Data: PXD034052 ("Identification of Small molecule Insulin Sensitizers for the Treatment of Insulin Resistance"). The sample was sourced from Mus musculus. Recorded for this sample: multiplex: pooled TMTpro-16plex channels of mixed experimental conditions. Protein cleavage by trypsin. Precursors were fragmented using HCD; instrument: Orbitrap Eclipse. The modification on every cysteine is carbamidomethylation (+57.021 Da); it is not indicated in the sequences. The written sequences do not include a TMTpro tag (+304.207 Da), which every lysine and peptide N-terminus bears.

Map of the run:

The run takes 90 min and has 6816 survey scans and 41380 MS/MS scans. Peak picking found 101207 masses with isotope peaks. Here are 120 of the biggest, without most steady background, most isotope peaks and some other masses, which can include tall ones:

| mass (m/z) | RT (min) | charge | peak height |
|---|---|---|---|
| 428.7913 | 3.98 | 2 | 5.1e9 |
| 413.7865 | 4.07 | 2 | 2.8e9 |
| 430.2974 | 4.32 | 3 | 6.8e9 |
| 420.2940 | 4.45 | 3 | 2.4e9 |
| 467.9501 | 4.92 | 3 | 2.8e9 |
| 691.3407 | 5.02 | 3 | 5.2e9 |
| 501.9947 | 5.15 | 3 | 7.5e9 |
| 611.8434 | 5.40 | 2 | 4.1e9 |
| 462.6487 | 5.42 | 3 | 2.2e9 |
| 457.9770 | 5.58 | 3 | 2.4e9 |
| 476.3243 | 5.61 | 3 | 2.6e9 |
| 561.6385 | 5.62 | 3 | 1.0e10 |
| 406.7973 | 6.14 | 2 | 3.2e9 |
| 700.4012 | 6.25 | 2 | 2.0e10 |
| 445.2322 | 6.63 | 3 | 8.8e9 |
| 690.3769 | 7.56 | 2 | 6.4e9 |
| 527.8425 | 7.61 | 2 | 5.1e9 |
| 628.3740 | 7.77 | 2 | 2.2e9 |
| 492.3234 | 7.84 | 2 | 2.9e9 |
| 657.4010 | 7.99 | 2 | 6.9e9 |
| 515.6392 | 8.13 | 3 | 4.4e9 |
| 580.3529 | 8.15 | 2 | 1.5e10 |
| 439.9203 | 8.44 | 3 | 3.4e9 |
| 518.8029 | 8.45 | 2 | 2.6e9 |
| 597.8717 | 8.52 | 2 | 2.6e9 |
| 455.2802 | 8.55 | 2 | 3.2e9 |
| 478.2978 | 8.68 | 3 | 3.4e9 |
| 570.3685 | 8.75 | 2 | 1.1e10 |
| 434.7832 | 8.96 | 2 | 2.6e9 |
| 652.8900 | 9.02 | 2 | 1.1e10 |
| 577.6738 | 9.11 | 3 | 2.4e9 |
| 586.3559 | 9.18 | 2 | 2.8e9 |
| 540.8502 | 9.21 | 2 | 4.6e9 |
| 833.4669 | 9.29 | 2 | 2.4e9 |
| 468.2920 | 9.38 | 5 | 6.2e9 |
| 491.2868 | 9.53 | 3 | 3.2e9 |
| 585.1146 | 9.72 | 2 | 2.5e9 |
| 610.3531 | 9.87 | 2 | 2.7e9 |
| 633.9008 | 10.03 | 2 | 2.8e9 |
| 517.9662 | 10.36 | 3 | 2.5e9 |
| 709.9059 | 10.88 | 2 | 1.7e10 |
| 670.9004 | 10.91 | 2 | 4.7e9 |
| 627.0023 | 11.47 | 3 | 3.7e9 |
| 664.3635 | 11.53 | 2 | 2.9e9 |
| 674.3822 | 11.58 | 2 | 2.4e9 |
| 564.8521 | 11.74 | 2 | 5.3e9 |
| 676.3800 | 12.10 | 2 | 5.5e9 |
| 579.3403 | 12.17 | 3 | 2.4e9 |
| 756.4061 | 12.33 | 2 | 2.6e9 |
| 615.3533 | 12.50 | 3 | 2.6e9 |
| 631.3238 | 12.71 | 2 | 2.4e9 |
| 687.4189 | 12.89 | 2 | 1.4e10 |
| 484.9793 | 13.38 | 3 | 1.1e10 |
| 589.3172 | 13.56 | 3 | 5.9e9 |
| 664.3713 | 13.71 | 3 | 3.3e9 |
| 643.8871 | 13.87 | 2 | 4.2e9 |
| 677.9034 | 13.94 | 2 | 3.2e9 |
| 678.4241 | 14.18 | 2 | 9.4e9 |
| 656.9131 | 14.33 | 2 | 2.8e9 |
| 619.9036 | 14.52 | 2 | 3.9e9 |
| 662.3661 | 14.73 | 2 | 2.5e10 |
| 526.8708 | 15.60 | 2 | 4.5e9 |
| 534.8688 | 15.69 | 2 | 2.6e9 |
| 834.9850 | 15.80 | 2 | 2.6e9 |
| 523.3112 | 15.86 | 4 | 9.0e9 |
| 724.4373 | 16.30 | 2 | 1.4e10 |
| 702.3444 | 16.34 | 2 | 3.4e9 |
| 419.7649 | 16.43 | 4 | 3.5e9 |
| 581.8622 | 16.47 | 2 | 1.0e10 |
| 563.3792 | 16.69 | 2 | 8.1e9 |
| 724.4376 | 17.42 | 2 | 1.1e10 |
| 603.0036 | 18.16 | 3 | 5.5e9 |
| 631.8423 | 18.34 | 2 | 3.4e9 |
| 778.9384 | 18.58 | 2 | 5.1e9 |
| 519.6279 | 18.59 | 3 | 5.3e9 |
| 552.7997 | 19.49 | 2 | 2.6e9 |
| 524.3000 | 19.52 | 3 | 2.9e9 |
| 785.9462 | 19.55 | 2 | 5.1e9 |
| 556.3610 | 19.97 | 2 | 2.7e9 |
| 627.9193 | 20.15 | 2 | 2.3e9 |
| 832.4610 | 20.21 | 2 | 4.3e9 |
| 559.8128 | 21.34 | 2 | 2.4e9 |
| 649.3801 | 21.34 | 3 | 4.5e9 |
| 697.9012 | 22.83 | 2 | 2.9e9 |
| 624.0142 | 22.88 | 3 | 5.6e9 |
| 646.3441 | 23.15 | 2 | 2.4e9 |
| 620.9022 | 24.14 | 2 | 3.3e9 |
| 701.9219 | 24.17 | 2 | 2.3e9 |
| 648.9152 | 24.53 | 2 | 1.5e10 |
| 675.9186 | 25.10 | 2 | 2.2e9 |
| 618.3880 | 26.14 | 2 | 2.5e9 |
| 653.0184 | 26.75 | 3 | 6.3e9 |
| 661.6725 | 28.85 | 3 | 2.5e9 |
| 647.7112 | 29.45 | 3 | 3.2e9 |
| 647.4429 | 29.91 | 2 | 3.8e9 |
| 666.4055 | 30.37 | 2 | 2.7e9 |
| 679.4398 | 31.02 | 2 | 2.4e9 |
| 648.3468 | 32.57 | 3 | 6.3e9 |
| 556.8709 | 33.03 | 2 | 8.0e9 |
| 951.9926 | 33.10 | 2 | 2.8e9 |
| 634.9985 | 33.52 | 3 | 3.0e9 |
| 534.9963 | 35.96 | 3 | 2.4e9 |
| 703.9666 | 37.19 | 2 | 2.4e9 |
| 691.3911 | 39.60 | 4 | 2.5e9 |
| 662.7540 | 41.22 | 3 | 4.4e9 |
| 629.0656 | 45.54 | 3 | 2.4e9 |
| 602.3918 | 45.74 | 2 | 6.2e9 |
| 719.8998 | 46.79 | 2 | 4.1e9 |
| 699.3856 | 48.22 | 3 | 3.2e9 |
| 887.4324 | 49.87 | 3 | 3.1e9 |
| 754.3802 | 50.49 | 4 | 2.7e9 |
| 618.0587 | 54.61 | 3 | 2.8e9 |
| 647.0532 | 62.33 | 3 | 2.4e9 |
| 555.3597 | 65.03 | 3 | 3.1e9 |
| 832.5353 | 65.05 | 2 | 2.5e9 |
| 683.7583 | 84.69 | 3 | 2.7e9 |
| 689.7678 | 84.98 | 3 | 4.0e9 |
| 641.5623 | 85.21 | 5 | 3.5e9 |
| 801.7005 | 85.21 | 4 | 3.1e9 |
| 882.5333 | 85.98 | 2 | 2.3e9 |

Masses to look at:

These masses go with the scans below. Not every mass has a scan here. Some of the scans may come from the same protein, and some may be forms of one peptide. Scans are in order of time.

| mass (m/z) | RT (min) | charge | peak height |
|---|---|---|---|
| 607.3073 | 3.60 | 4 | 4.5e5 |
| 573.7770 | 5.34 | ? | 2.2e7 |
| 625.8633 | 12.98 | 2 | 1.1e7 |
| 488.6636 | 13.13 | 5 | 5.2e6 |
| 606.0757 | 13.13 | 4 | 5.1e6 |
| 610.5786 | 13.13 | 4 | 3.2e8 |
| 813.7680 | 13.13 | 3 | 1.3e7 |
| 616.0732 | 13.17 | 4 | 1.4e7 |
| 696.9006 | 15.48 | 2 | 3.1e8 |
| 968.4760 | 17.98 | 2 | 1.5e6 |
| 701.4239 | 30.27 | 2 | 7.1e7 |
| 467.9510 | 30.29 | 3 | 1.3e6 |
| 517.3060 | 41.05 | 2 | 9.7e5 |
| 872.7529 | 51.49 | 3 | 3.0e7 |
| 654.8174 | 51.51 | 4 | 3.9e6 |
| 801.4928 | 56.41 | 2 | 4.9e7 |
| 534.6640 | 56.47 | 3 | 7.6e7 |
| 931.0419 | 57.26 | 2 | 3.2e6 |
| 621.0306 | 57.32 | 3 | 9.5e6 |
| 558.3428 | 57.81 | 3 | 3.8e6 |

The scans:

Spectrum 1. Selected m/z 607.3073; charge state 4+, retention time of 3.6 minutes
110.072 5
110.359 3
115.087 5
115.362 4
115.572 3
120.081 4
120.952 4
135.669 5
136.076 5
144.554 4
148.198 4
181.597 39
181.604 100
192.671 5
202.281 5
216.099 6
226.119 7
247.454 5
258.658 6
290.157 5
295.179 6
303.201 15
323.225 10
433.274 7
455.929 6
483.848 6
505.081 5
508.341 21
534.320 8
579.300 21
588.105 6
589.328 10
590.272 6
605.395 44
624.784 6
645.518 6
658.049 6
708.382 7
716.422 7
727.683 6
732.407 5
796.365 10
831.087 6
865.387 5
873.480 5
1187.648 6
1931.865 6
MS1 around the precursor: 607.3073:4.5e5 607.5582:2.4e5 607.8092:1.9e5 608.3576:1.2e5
Annotation: 605.395: y_3, 508.341: y_2, 303.201: y_3(2+), 796.365: b_12(2+), 534.320: b_2, 433.274: b_1, 708.382: b_4, 716.422: y_4-H2O, 110.072: immonium H
Best match: QTSSTTNDSNHNTEPGK - fairly confident
Protein: Tumor necrosis factor receptor superfamily member 10B (Tnfrsf10b, Q9QZM4)

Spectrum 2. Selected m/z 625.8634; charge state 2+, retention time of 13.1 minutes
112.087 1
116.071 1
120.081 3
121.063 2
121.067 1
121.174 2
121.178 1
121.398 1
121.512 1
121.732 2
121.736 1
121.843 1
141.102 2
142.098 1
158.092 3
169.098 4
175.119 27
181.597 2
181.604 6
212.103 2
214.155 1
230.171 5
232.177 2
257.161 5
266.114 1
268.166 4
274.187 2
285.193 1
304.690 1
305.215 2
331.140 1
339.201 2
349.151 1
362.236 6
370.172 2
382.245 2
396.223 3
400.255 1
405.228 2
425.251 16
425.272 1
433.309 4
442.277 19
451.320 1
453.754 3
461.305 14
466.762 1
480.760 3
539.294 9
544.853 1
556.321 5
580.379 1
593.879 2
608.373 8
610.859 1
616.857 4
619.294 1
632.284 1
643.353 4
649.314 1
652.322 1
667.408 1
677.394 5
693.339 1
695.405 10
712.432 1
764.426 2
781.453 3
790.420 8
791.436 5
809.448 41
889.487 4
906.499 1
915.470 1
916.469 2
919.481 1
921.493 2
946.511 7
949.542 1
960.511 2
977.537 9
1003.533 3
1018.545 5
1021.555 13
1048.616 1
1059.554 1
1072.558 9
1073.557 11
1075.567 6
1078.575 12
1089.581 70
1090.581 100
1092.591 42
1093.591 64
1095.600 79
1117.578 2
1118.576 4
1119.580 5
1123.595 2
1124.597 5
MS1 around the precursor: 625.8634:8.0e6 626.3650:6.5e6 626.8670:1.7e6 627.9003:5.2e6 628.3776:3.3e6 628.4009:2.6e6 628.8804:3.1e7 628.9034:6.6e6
Annotation: 809.448: b_5, 175.119: y_1, 442.277: y_4, 425.251: y_4-NH3, 461.305: b_2, 695.405: b_4, 539.294: y_5-NH3, 977.537: b_7, 608.373: b_3, 790.420: y_7, 362.236: b_1, 791.436: b_5-H2O, 677.394: b_4-H2O, 556.321: y_5, 257.161: y_2-NH3, 268.166: int. PAV, 643.353: y_6, 889.487: y_8, 433.309: a_2, 616.857: precursor-H2O(2+), 158.092: y_1-NH3, 781.453: a_5, 120.081: immonium F, 274.187: y_2, 305.215: intact tag, 370.172: int. SNPA, 960.511: b_7-NH3, 349.151: int. FSN, 580.379: a_3, 906.499: b_6, 949.542: a_7, 667.408: a_4, 112.087: immonium R-NH3, 331.140: int. FSN-H2O
Best match: GVFSNPAVR - confident
Protein: Secretory carrier-associated membrane protein 3 (Scamp3, O35609)

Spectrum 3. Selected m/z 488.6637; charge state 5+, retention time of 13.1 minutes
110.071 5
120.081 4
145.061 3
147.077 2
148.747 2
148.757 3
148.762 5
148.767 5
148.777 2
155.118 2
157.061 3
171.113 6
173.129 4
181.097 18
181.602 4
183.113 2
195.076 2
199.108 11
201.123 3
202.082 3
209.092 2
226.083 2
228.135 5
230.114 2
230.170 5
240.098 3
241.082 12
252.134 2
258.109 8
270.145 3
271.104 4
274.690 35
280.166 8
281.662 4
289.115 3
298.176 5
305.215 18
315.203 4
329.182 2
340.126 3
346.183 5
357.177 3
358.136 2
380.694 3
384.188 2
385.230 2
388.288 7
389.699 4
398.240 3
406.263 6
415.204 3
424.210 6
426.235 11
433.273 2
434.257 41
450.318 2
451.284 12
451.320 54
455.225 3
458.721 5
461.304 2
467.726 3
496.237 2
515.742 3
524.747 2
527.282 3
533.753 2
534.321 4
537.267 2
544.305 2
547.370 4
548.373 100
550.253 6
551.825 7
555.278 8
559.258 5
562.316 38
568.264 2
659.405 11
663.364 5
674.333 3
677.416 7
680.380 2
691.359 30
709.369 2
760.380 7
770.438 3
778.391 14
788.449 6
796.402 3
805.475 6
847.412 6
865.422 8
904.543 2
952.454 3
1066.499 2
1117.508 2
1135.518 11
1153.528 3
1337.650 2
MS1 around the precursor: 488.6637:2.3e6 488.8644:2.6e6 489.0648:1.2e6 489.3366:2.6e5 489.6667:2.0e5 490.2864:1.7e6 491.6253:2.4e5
Annotation: 548.373: y_2, 451.320: y_1, 434.257: b_1, 562.316: b_2, 274.690: y_2(2+), 691.359: b_3, 305.215: intact tag, 181.097: int. PT-H2O, 778.391: b_4, 199.108: int. PT, 426.235: int. PTVQ, 1135.518: b_9-H2O, 659.405: y_3-H2O, 280.166: int. PTV-H2O, 258.109: int. QE, 865.422: b_5, 555.278: int. PTVQE, 760.380: b_4-H2O, 677.416: y_3, 551.825: y_7(2+), 171.113: int. PT-CO, 788.449: y_4-NH3, 805.475: y_4, 847.412: b_5-H2O, 406.263: a_1, 298.176: int. PTV, 663.364: a_3, 228.135: int. VQ, 173.129: int. SL-CO, 534.321: a_2, 674.333: b_3-NH3, 357.177: int. VQE, 202.082: int. SGG, 1153.528: b_9, 240.098: int. QE-H2O, 145.061: int. SG, 201.123: int. SL, 952.454: b_6, 270.145: int. APT, 289.115: int. SSGG, 230.114: int. QE-CO, 329.182: int. TVQ, 904.543: y_5, 1066.499: b_8, 252.134: int. APT-H2O, 544.305: b_2-H2O, 183.113: int. SL-H2O, 1337.650: b_11
Best match: EQESSSGGSLAPTVQEPK - confident
Protein: Protein disulfide-isomerase TMX3 (Tmx3, Q8BXZ1)

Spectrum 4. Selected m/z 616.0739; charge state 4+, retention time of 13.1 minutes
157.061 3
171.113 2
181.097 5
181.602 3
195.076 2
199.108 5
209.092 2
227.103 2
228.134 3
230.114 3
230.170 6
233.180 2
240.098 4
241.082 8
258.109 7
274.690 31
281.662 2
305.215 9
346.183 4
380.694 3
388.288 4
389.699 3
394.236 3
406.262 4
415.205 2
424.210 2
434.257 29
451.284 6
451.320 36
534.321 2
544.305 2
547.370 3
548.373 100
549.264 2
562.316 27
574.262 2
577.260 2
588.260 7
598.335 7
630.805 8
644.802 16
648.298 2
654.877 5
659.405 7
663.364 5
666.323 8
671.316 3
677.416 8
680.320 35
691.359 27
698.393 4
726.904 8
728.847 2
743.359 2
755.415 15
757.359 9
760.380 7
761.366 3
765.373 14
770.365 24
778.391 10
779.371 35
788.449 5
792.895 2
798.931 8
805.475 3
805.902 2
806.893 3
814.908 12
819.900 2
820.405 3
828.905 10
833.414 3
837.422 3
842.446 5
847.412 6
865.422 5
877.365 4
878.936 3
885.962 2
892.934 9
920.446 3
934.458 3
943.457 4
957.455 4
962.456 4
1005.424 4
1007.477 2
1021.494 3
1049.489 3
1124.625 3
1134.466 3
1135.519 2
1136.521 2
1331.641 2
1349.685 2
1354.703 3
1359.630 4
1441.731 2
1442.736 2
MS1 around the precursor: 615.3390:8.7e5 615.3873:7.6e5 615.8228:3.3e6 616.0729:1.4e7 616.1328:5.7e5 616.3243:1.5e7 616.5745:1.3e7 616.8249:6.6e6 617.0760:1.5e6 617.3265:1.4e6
Annotation: -
Best match: unidentified

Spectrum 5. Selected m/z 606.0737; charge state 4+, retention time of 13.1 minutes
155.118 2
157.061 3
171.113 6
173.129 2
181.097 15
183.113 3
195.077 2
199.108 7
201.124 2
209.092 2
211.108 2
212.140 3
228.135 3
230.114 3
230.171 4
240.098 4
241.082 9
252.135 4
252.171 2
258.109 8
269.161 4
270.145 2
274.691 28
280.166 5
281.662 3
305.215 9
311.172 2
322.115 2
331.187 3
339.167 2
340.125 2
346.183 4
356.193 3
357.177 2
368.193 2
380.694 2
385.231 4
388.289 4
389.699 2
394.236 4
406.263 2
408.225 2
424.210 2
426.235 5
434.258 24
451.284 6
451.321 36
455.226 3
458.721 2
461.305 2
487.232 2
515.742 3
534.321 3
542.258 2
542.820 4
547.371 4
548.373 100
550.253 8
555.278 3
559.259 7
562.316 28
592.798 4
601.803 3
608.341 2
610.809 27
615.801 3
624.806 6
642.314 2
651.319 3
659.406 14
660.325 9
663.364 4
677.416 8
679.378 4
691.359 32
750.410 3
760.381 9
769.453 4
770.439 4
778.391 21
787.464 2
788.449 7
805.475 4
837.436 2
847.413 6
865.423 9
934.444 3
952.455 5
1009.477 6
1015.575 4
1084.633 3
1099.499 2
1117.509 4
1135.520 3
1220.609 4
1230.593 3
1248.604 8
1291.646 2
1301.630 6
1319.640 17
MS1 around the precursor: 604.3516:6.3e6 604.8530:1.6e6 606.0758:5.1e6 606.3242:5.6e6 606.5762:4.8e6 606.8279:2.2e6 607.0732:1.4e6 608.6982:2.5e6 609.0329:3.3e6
Against scan 3, this peptide measures about 18.02 Da lighter. Shared peaks include that scan's b_4, b_5, b_6, y_1, y_2, y_2(2+), y_3 and y_4. Shifted by that mass: scan 3's b_9 to 1135.520, b_11 to 1319.640.
Annotation: 548.373: y_2, 451.321: y_1, 691.359: b_3, 274.691: y_2(2+), 562.316: b_2, 434.258: b_1, 778.391: b_4, 1319.640: b_11, 181.097: int. PT-H2O, 659.406: y_3-H2O, 305.215: intact tag, 865.423: b_5, 760.381: b_4-H2O, 258.109: int. QE, 677.416: y_3, 1248.604: b_10, 199.108: int. PT, 788.449: y_4-NH3, 847.413: b_5-H2O, 1301.630: b_11-H2O, 171.113: int. PT-CO, 1009.477: b_7, 952.455: b_6, 426.235: int. PTVQ, 1220.609: a_10, 663.364: a_3, 1117.509: b_9-H2O, 394.236: y_4-H2O(2+), 240.098: int. QE-H2O, 805.475: y_4, 252.135: int. APT-H2O, 542.820: y_7-H2O(2+), 228.135: int. VQ, 1084.633: y_7-H2O, 1230.593: b_10-H2O, 934.444: b_6-H2O, 183.113: int. S[Dehydrated]L, 230.114: int. QE-CO, 555.278: int. PTVQE, 534.321: a_2, 1135.520: b_9, 270.145: int. APT, 787.464: y_4-H2O, 155.118: int. S[Dehydrated]L-CO, 339.167: int. VQE-H2O, 1291.646: a_11, 173.129: int. TV-CO, 357.177: int. VQE, 406.263: a_1, 201.124: int. TV, 311.172: int. GS[Dehydrated]LA
Best match: EQESSSGGS[Dehydrated]LAPTVQEPK - fairly confident
Protein: Protein disulfide-isomerase TMX3 (Tmx3, Q8BXZ1)

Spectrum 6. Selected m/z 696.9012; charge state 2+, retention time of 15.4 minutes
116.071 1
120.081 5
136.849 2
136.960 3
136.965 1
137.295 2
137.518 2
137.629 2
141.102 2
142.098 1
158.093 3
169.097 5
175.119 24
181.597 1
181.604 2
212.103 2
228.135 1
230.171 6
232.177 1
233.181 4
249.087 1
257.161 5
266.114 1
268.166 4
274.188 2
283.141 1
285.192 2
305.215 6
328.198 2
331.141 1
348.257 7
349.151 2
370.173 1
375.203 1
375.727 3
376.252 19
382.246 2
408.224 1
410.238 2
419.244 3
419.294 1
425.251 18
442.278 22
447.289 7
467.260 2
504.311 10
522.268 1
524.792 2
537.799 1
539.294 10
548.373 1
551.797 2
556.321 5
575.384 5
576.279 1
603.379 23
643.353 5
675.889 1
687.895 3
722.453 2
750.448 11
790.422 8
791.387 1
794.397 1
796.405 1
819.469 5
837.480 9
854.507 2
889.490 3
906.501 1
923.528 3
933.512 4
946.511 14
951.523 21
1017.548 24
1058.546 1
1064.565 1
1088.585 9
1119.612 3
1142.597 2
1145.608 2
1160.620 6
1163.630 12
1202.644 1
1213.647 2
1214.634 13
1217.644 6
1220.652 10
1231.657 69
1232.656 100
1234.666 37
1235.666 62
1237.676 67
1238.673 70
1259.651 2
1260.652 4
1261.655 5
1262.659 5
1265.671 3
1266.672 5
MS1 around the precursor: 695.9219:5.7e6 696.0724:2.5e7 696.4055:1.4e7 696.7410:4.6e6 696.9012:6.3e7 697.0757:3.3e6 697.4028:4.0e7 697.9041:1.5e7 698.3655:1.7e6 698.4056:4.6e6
Compared with scan 2, this peptide measures about 142.08 Da heavier. Shared peaks include that scan's y_1, y_2, y_4, y_5, y_6, y_7 and y_8. Moved by the same mass: scan 2's b_1 to 504.311 (b_3 here), b_2 to 603.379 (b_4 here), b_3 to 750.448 (b_5 here), b_4 to 837.480 (b_6 here), b_5 to 951.523 (b_7 here).
Annotation: 175.119: y_1, 1017.548: y_10, 603.379: b_4, 442.278: y_4, 951.523: b_7, 376.252: b_1, 425.251: y_4-NH3, 946.511: y_9, 750.448: b_5, 504.311: b_3, 539.294: y_5-NH3, 837.480: b_6, 790.422: y_7, 447.289: b_2, 348.257: a_1, 305.215: intact tag, 556.321: y_5, 575.384: a_4, 643.353: y_6, 819.469: b_6-H2O, 257.161: y_2-NH3, 120.081: immonium F, 268.166: int. PAV, 933.512: b_7-H2O, 1119.612: b_9, 158.093: y_1-NH3, 889.490: y_8, 923.528: a_7, 687.895: precursor-H2O(2+), 274.188: y_2, 328.198: y_3-NH3, 349.151: int. FSN, 722.453: a_5, 419.294: a_2, 283.141: int. NPA, 228.135: int. AGV, 370.173: int. SNPA, 375.203: int. AGVF, 331.141: int. FSN-H2O
Best match: AAGVFSNPAVR - confident
Protein: Secretory carrier-associated membrane protein 3 (Scamp3, O35609)

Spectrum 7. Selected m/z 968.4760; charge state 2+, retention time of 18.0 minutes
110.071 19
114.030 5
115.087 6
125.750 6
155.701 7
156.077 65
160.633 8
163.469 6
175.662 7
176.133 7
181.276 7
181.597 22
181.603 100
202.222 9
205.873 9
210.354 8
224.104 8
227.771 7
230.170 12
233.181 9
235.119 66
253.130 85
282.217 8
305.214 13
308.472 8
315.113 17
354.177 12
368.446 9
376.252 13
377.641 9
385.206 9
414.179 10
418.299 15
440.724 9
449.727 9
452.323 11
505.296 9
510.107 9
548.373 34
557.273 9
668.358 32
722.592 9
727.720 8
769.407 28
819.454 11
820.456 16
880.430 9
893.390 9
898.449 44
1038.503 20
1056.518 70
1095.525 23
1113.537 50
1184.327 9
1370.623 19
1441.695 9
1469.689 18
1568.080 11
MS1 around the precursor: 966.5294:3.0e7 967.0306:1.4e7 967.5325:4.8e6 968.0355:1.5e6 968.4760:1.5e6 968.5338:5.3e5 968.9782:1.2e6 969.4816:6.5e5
Annotation: 253.130: y_2, 1056.518: b_7, 235.119: y_2-H2O, 156.077: y_1, 1113.537: b_8, 898.449: b_5, 668.358: b_3, 769.407: b_4, 1095.525: b_8-H2O, 1038.503: y_10, 110.071: immonium H, 1370.623: b_10, 1469.689: b_11, 315.113: int. GPC, 305.214: intact tag, 376.252: b_1, 354.177: y_3, 414.179: int. GPCV, 880.430: y_8, 1441.695: a_11, 505.296: b_2, 440.724: y_8(2+)
Best match: AEYTEASGPCVLTPH - confident
Protein: 2-aminoethanethiol dioxygenase (Ado, Q6PDY2)

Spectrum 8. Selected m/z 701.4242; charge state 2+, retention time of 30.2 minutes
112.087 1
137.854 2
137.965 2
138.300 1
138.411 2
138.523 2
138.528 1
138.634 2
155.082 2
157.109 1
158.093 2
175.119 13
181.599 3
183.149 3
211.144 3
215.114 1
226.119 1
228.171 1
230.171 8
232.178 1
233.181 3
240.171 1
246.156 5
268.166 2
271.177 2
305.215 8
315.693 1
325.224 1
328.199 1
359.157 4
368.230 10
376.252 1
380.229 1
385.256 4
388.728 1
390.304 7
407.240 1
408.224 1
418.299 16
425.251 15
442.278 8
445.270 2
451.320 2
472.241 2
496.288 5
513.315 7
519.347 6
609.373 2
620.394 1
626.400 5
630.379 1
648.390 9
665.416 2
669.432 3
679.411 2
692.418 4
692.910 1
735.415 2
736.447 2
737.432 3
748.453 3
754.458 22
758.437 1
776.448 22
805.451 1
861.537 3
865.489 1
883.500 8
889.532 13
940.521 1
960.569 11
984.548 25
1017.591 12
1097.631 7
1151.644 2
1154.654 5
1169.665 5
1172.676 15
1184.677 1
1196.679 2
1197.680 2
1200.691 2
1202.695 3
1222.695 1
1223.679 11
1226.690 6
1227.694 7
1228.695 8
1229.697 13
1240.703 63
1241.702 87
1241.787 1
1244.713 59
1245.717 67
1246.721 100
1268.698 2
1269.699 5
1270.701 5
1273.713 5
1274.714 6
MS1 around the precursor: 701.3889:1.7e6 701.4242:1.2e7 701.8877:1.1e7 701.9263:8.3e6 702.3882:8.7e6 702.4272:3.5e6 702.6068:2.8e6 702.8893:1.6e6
Annotation: 984.548: y_9, 754.458: y_7, 776.448: b_4, 418.299: b_1, 425.251: y_4-NH3, 889.532: b_5, 175.119: y_1, 1017.591: b_7, 960.569: b_6, 368.230: y_3-NH3, 648.390: b_3, 883.500: y_8, 442.278: y_4, 305.215: intact tag, 390.304: a_1, 513.315: y_5, 519.347: b_2, 496.288: y_5-NH3, 626.400: y_6, 692.418: precursor-H2O(2+), 359.157: int. TEQ, 385.256: y_3, 861.537: a_5, 737.432: y_7-NH3, 748.453: a_4, 158.093: y_1-NH3, 271.177: y_2-NH3, 268.166: int. GPL, 472.241: int. TEQL, 609.373: y_6-NH3, 620.394: a_3, 692.910: precursor-NH3(2+), 226.119: int. AGP, 865.489: y_8-H2O, 630.379: b_3-H2O, 758.437: b_4-H2O, 112.087: immonium R-NH3, 157.109: y_1-H2O
Best match: LTEQLAGPLR - confident
Protein: Exosome RNA helicase MTR4 (Mtrex, Q9CZU3)

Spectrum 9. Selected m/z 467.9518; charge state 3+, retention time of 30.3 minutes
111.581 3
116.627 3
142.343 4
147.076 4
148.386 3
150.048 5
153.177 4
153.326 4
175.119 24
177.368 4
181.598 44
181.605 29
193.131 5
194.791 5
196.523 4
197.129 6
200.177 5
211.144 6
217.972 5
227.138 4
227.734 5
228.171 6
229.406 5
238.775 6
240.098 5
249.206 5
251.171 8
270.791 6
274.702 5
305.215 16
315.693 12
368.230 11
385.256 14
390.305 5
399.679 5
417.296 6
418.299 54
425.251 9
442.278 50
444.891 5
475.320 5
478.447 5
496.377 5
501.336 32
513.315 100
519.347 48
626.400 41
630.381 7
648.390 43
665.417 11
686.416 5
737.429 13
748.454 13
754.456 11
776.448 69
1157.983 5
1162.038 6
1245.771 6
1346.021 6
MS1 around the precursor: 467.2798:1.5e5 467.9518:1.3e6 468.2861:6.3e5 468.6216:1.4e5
The same neutral mass as scan 8, at another charge and at about the same time. The peaks in common include that scan's b_3, b_4, y_1, y_3, y_4, y_5, y_6 and y_7.
Annotation: 513.315: y_5, 776.448: b_4, 418.299: b_1, 442.278: y_4, 519.347: b_2, 648.390: b_3, 626.400: y_6, 501.336: b_2-H2O, 175.119: y_1, 305.215: intact tag, 385.256: y_3, 737.429: y_7-NH3, 748.454: a_4, 754.456: y_7, 368.230: y_3-NH3, 425.251: y_4-NH3, 630.381: b_3-H2O, 211.144: int. PL, 193.131: y_3(2+), 390.305: a_1
Best match: LTEQLAGPLR - confident
Protein: Exosome RNA helicase MTR4 (Mtrex, Q9CZU3)

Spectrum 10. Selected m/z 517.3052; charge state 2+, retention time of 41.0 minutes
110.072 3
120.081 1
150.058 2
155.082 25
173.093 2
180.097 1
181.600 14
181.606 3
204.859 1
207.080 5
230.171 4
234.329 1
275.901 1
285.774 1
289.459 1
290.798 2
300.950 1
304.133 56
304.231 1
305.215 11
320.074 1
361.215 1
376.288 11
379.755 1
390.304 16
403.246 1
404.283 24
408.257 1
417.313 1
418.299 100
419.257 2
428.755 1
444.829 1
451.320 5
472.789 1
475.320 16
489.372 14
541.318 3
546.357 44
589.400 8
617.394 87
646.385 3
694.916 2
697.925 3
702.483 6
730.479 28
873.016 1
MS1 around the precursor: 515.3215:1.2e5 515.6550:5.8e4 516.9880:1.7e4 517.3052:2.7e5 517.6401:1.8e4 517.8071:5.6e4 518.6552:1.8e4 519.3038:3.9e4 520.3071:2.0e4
Annotation: 617.394: b_4, 304.133: y_3, 546.357: b_3, 730.479: b_5, 155.082: int. PG, 404.283: b_1, 475.320: b_2, 376.288: a_1, 305.215: intact tag, 589.400: a_4, 702.483: a_5, 207.080: y_2, 150.058: y_1
Best match: VAAALPGM - confident
Protein: Ras-related protein Rab-6A (Rab6a, P35279)

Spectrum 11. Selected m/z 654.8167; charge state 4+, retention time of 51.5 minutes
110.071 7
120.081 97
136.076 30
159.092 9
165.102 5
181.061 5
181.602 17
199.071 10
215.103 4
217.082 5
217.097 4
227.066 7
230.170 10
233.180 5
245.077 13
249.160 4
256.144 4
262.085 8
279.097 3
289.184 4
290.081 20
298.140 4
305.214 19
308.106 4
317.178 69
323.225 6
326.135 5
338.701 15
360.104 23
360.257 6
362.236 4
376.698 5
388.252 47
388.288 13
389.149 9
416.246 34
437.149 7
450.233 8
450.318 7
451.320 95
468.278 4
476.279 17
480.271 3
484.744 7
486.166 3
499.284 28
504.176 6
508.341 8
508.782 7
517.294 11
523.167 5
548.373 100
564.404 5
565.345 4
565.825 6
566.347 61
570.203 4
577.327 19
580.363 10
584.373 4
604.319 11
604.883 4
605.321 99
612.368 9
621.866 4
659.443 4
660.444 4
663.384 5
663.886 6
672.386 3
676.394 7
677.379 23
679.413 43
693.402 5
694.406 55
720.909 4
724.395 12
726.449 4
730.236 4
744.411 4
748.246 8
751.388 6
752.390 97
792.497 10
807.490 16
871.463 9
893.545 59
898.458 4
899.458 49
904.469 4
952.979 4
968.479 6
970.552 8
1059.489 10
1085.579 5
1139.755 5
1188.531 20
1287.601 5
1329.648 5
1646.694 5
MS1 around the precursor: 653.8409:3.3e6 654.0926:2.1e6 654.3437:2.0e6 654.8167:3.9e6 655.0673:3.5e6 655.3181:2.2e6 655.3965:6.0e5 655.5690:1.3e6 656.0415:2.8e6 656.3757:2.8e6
Annotation: 605.321: b_3, 120.081: immonium F, 752.390: b_4, 451.320: y_1, 566.347: y_2, 694.406: y_3, 899.458: b_5, 136.076: immonium Y, 360.104: int. DED, 677.379: y_3-NH3, 290.081: int. CE, 1188.531: b_7, 305.214: intact tag, 577.327: a_3, 476.279: b_2, 807.490: y_4, 338.701: y_3-H2O(2+), 245.077: int. DE, 724.395: a_4, 1059.489: b_6, 389.149: int. CEV, 871.463: a_5, 970.552: y_5, 262.085: int. CE-CO, 227.066: int. DE-H2O, 437.149: int. FCE, 676.394: y_3-H2O, 504.176: int. CEVD, 523.167: int. DEDY, 217.082: int. DE-CO, 1287.601: b_8, 1646.694: b_11, 1085.579: y_6, 1329.648: y_8, 308.106: int. FC, 362.236: b_1, 215.103: int. VD, 279.097: int. DY
Best match: GNEFFCEVDEDYIQDK - confident
Protein: Casein kinase II subunit beta (Csnk2b, P67871)

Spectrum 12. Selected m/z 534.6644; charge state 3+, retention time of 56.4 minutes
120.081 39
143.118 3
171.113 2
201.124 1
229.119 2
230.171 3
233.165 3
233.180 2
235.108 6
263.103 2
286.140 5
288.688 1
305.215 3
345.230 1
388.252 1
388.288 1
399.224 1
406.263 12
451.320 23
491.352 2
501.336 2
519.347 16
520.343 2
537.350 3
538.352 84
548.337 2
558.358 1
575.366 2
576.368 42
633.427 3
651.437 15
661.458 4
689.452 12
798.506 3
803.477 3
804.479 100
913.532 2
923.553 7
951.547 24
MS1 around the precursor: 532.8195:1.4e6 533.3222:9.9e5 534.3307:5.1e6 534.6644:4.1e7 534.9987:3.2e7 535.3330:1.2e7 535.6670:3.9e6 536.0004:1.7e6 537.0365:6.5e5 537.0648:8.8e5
Annotation: 804.479: b_5, 538.352: y_2, 576.368: b_3, 120.081: immonium F, 951.547: b_6, 451.320: y_1, 519.347: b_2, 651.437: y_3, 689.452: b_4, 406.263: b_1, 923.553: a_6, 235.108: int. DF-CO, 286.140: int. GID, 661.458: a_4, 305.215: intact tag, 798.506: y_4, 633.427: y_3-H2O, 143.118: int. IG-CO, 229.119: int. ID, 520.343: y_2-H2O, 171.113: int. IG, 263.103: int. DF, 501.336: b_2-H2O, 913.532: y_5, 491.352: a_2, 201.124: int. LS, 399.224: int. IGID, 558.358: b_3-H2O
Best match: TIGIDFLSK - confident
Protein: Ras-related protein Rab-6A (Rab6a, P35279) (or a close relative)

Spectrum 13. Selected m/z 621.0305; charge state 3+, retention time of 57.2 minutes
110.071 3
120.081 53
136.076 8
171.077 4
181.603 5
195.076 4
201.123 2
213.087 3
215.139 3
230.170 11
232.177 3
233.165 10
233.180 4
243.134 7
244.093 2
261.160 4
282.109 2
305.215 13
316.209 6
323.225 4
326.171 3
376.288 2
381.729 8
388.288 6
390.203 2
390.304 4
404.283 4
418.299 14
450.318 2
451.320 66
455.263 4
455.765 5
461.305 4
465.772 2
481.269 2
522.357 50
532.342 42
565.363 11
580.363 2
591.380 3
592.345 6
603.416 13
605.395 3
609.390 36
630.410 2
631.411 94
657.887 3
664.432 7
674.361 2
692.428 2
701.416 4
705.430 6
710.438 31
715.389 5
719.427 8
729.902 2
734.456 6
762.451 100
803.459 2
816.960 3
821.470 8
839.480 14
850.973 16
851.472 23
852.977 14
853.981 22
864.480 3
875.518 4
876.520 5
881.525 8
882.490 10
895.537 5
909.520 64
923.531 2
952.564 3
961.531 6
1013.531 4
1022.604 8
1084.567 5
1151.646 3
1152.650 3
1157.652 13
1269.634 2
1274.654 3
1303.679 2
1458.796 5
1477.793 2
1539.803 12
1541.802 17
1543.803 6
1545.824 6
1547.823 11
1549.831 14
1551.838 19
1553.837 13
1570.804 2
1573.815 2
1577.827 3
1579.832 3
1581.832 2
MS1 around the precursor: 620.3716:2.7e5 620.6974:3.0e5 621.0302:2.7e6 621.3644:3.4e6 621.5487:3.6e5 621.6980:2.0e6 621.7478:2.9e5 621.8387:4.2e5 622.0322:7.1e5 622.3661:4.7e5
Annotation: 762.451: b_4, 631.411: b_3, 451.320: y_1, 909.520: b_5, 120.081: immonium F, 522.357: y_2, 532.342: b_2, 609.390: y_3, 710.438: y_4, 839.480: y_5, 418.299: b_1, 305.215: intact tag, 603.416: a_3, 233.165: int. FI-CO, 881.525: a_5, 821.470: y_5-H2O, 1022.604: b_6, 243.134: int. IE, 734.456: a_4, 261.160: int. FI, 390.304: a_1, 591.380: y_3-H2O, 215.139: int. IE-CO, 1152.650: b_7 isotope, 952.564: y_6, 1151.646: b_7, 692.428: y_4-H2O, 390.203: int. FIE
Best match: LNVMFIETSAK - confident
Protein: Ras-related protein Rab-6A (Rab6a, P35279)

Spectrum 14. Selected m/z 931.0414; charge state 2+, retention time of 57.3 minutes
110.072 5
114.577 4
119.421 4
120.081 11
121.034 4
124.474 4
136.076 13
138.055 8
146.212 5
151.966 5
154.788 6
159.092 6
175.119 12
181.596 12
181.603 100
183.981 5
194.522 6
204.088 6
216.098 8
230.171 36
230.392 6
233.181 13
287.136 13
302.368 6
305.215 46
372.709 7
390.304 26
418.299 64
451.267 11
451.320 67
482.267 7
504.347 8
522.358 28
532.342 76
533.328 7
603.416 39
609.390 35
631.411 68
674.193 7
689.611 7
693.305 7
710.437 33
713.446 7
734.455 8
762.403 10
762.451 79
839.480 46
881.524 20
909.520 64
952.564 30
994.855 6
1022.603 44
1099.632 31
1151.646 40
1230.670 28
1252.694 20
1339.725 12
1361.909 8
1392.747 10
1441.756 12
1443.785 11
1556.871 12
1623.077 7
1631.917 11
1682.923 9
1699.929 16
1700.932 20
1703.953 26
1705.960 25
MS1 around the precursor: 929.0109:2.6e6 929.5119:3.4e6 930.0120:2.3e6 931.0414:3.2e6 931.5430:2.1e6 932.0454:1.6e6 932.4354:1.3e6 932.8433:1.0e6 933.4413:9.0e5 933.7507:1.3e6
The same neutral mass as scan 13, in a different charge state and at about the same time. Recurring here: that scan's b_6, b_7, y_1, y_2, y_3, y_4, y_5 and y_6.
Annotation: 762.451: b_4, 532.342: b_2, 631.411: b_3, 451.320: y_1, 418.299: b_1, 909.520: b_5, 839.480: y_5, 305.215: intact tag, 1022.603: b_6, 1151.646: b_7, 603.416: a_3, 609.390: y_3, 710.437: y_4, 1099.632: y_7, 952.564: y_6, 522.358: y_2, 1230.670: y_8, 390.304: a_1, 1252.694: b_8, 881.524: a_5, 1339.725: b_9, 1443.785: y_10, 120.081: immonium F, 1392.747: b_10-H2O, 504.347: a_2, 734.455: a_4
Best match: LNVMFIETSAK - confident
Protein: Ras-related protein Rab-6A (Rab6a, P35279)

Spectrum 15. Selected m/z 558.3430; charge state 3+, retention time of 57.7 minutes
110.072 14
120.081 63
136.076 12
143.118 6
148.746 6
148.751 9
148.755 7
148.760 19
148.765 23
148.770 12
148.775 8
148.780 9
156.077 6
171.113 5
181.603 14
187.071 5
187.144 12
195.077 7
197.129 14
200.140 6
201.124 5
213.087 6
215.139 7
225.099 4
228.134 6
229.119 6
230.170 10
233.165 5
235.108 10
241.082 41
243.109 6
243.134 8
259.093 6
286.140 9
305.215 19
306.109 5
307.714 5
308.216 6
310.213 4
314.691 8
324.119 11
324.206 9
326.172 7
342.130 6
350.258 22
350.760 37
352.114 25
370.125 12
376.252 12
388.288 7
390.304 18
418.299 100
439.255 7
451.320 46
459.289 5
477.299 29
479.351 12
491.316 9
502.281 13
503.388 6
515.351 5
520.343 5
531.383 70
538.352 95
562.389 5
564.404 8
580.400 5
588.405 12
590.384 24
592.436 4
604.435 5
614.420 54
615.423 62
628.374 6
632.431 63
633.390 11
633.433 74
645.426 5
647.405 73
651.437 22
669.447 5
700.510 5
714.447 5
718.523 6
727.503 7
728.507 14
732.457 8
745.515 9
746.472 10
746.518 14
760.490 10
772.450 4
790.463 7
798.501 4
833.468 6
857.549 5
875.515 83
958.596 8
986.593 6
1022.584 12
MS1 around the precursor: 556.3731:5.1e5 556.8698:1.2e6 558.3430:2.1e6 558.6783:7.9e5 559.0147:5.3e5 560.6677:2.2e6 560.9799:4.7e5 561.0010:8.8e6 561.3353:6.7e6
Compared with scan 12, this peptide measures about 71.04 Da heavier. The peaks in common include that scan's y_1, y_2, y_3 and y_4. Moved by the same mass: scan 12's b_1 to 477.299 (b_2 here), b_2 to 590.384 (b_3 here), b_3 to 647.405 (b_4 here), b_4 to 760.490 (b_5 here), b_5 to 875.515 (b_6 here).
Annotation: 538.352: y_2, 875.515: b_6, 647.405: b_4, 120.081: immonium F, 451.320: y_1, 477.299: b_2, 590.384: b_3, 651.437: y_3, 305.215: intact tag, 376.252: b_1, 1022.584: b_7, 760.490: b_5, 286.140: int. GID, 562.389: a_3, 520.343: y_2-H2O, 459.289: b_2-H2O, 798.501: y_4
Best match: ATIGIDFLSK - confident
Protein: Ras-related protein Rab-6A (Rab6a, P35279) (or a close relative)

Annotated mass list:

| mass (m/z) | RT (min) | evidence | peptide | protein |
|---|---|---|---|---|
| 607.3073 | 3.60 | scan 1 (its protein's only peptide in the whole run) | QTSSTTNDSNHNTEPGK | Tnfrsf10b (rests on one peptide) |
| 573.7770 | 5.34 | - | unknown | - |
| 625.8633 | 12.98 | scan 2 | GVFSNPAVR | Scamp3 |
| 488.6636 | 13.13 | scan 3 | EQESSSGGSLAPTVQEPK | Tmx3 |
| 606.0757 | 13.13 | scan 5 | EQESSSGGS[Dehydrated]LAPTVQEPK | Tmx3 |
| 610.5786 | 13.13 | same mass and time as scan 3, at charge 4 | EQESSSGGSLAPTVQEPK | Tmx3 |
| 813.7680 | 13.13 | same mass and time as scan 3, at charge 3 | EQESSSGGSLAPTVQEPK | Tmx3 |
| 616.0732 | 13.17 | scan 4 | unknown | - |
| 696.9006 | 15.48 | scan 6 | AAGVFSNPAVR | Scamp3 |
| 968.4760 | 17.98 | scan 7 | AEYTEASGPCVLTPH | Ado |
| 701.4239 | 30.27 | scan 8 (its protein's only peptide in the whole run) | LTEQLAGPLR | Mtrex (rests on one peptide) |
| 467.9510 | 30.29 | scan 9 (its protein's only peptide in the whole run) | LTEQLAGPLR | Mtrex (rests on one peptide) |
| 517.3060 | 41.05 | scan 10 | VAAALPGM | Rab6a |
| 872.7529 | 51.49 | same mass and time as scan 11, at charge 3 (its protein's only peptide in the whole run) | GNEFFCEVDEDYIQDK | Csnk2b (rests on one peptide) |
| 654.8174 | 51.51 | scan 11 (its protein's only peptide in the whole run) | GNEFFCEVDEDYIQDK | Csnk2b (rests on one peptide) |
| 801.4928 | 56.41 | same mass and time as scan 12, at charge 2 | TIGIDFLSK | Rab6a (or a close relative) |
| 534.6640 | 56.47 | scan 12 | TIGIDFLSK | Rab6a (or a close relative) |
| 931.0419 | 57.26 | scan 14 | LNVMFIETSAK | Rab6a |
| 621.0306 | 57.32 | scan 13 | LNVMFIETSAK | Rab6a |
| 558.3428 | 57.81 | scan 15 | ATIGIDFLSK | Rab6a (or a close relative) |

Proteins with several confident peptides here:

- Scans 2 and 6: 2 peptides of Secretory carrier-associated membrane protein 3 (Scamp3, O35609). These scans cover residues 321-331 of its 349 residues.
- Scans 10, 12, 13, 14 and 15: 4 peptides of Ras-related protein Rab-6A (Rab6a, P35279). These scans cover residues 44-53, 148-158 and 170-177 of its 208 residues. 2 of the peptides could also come from a close relative.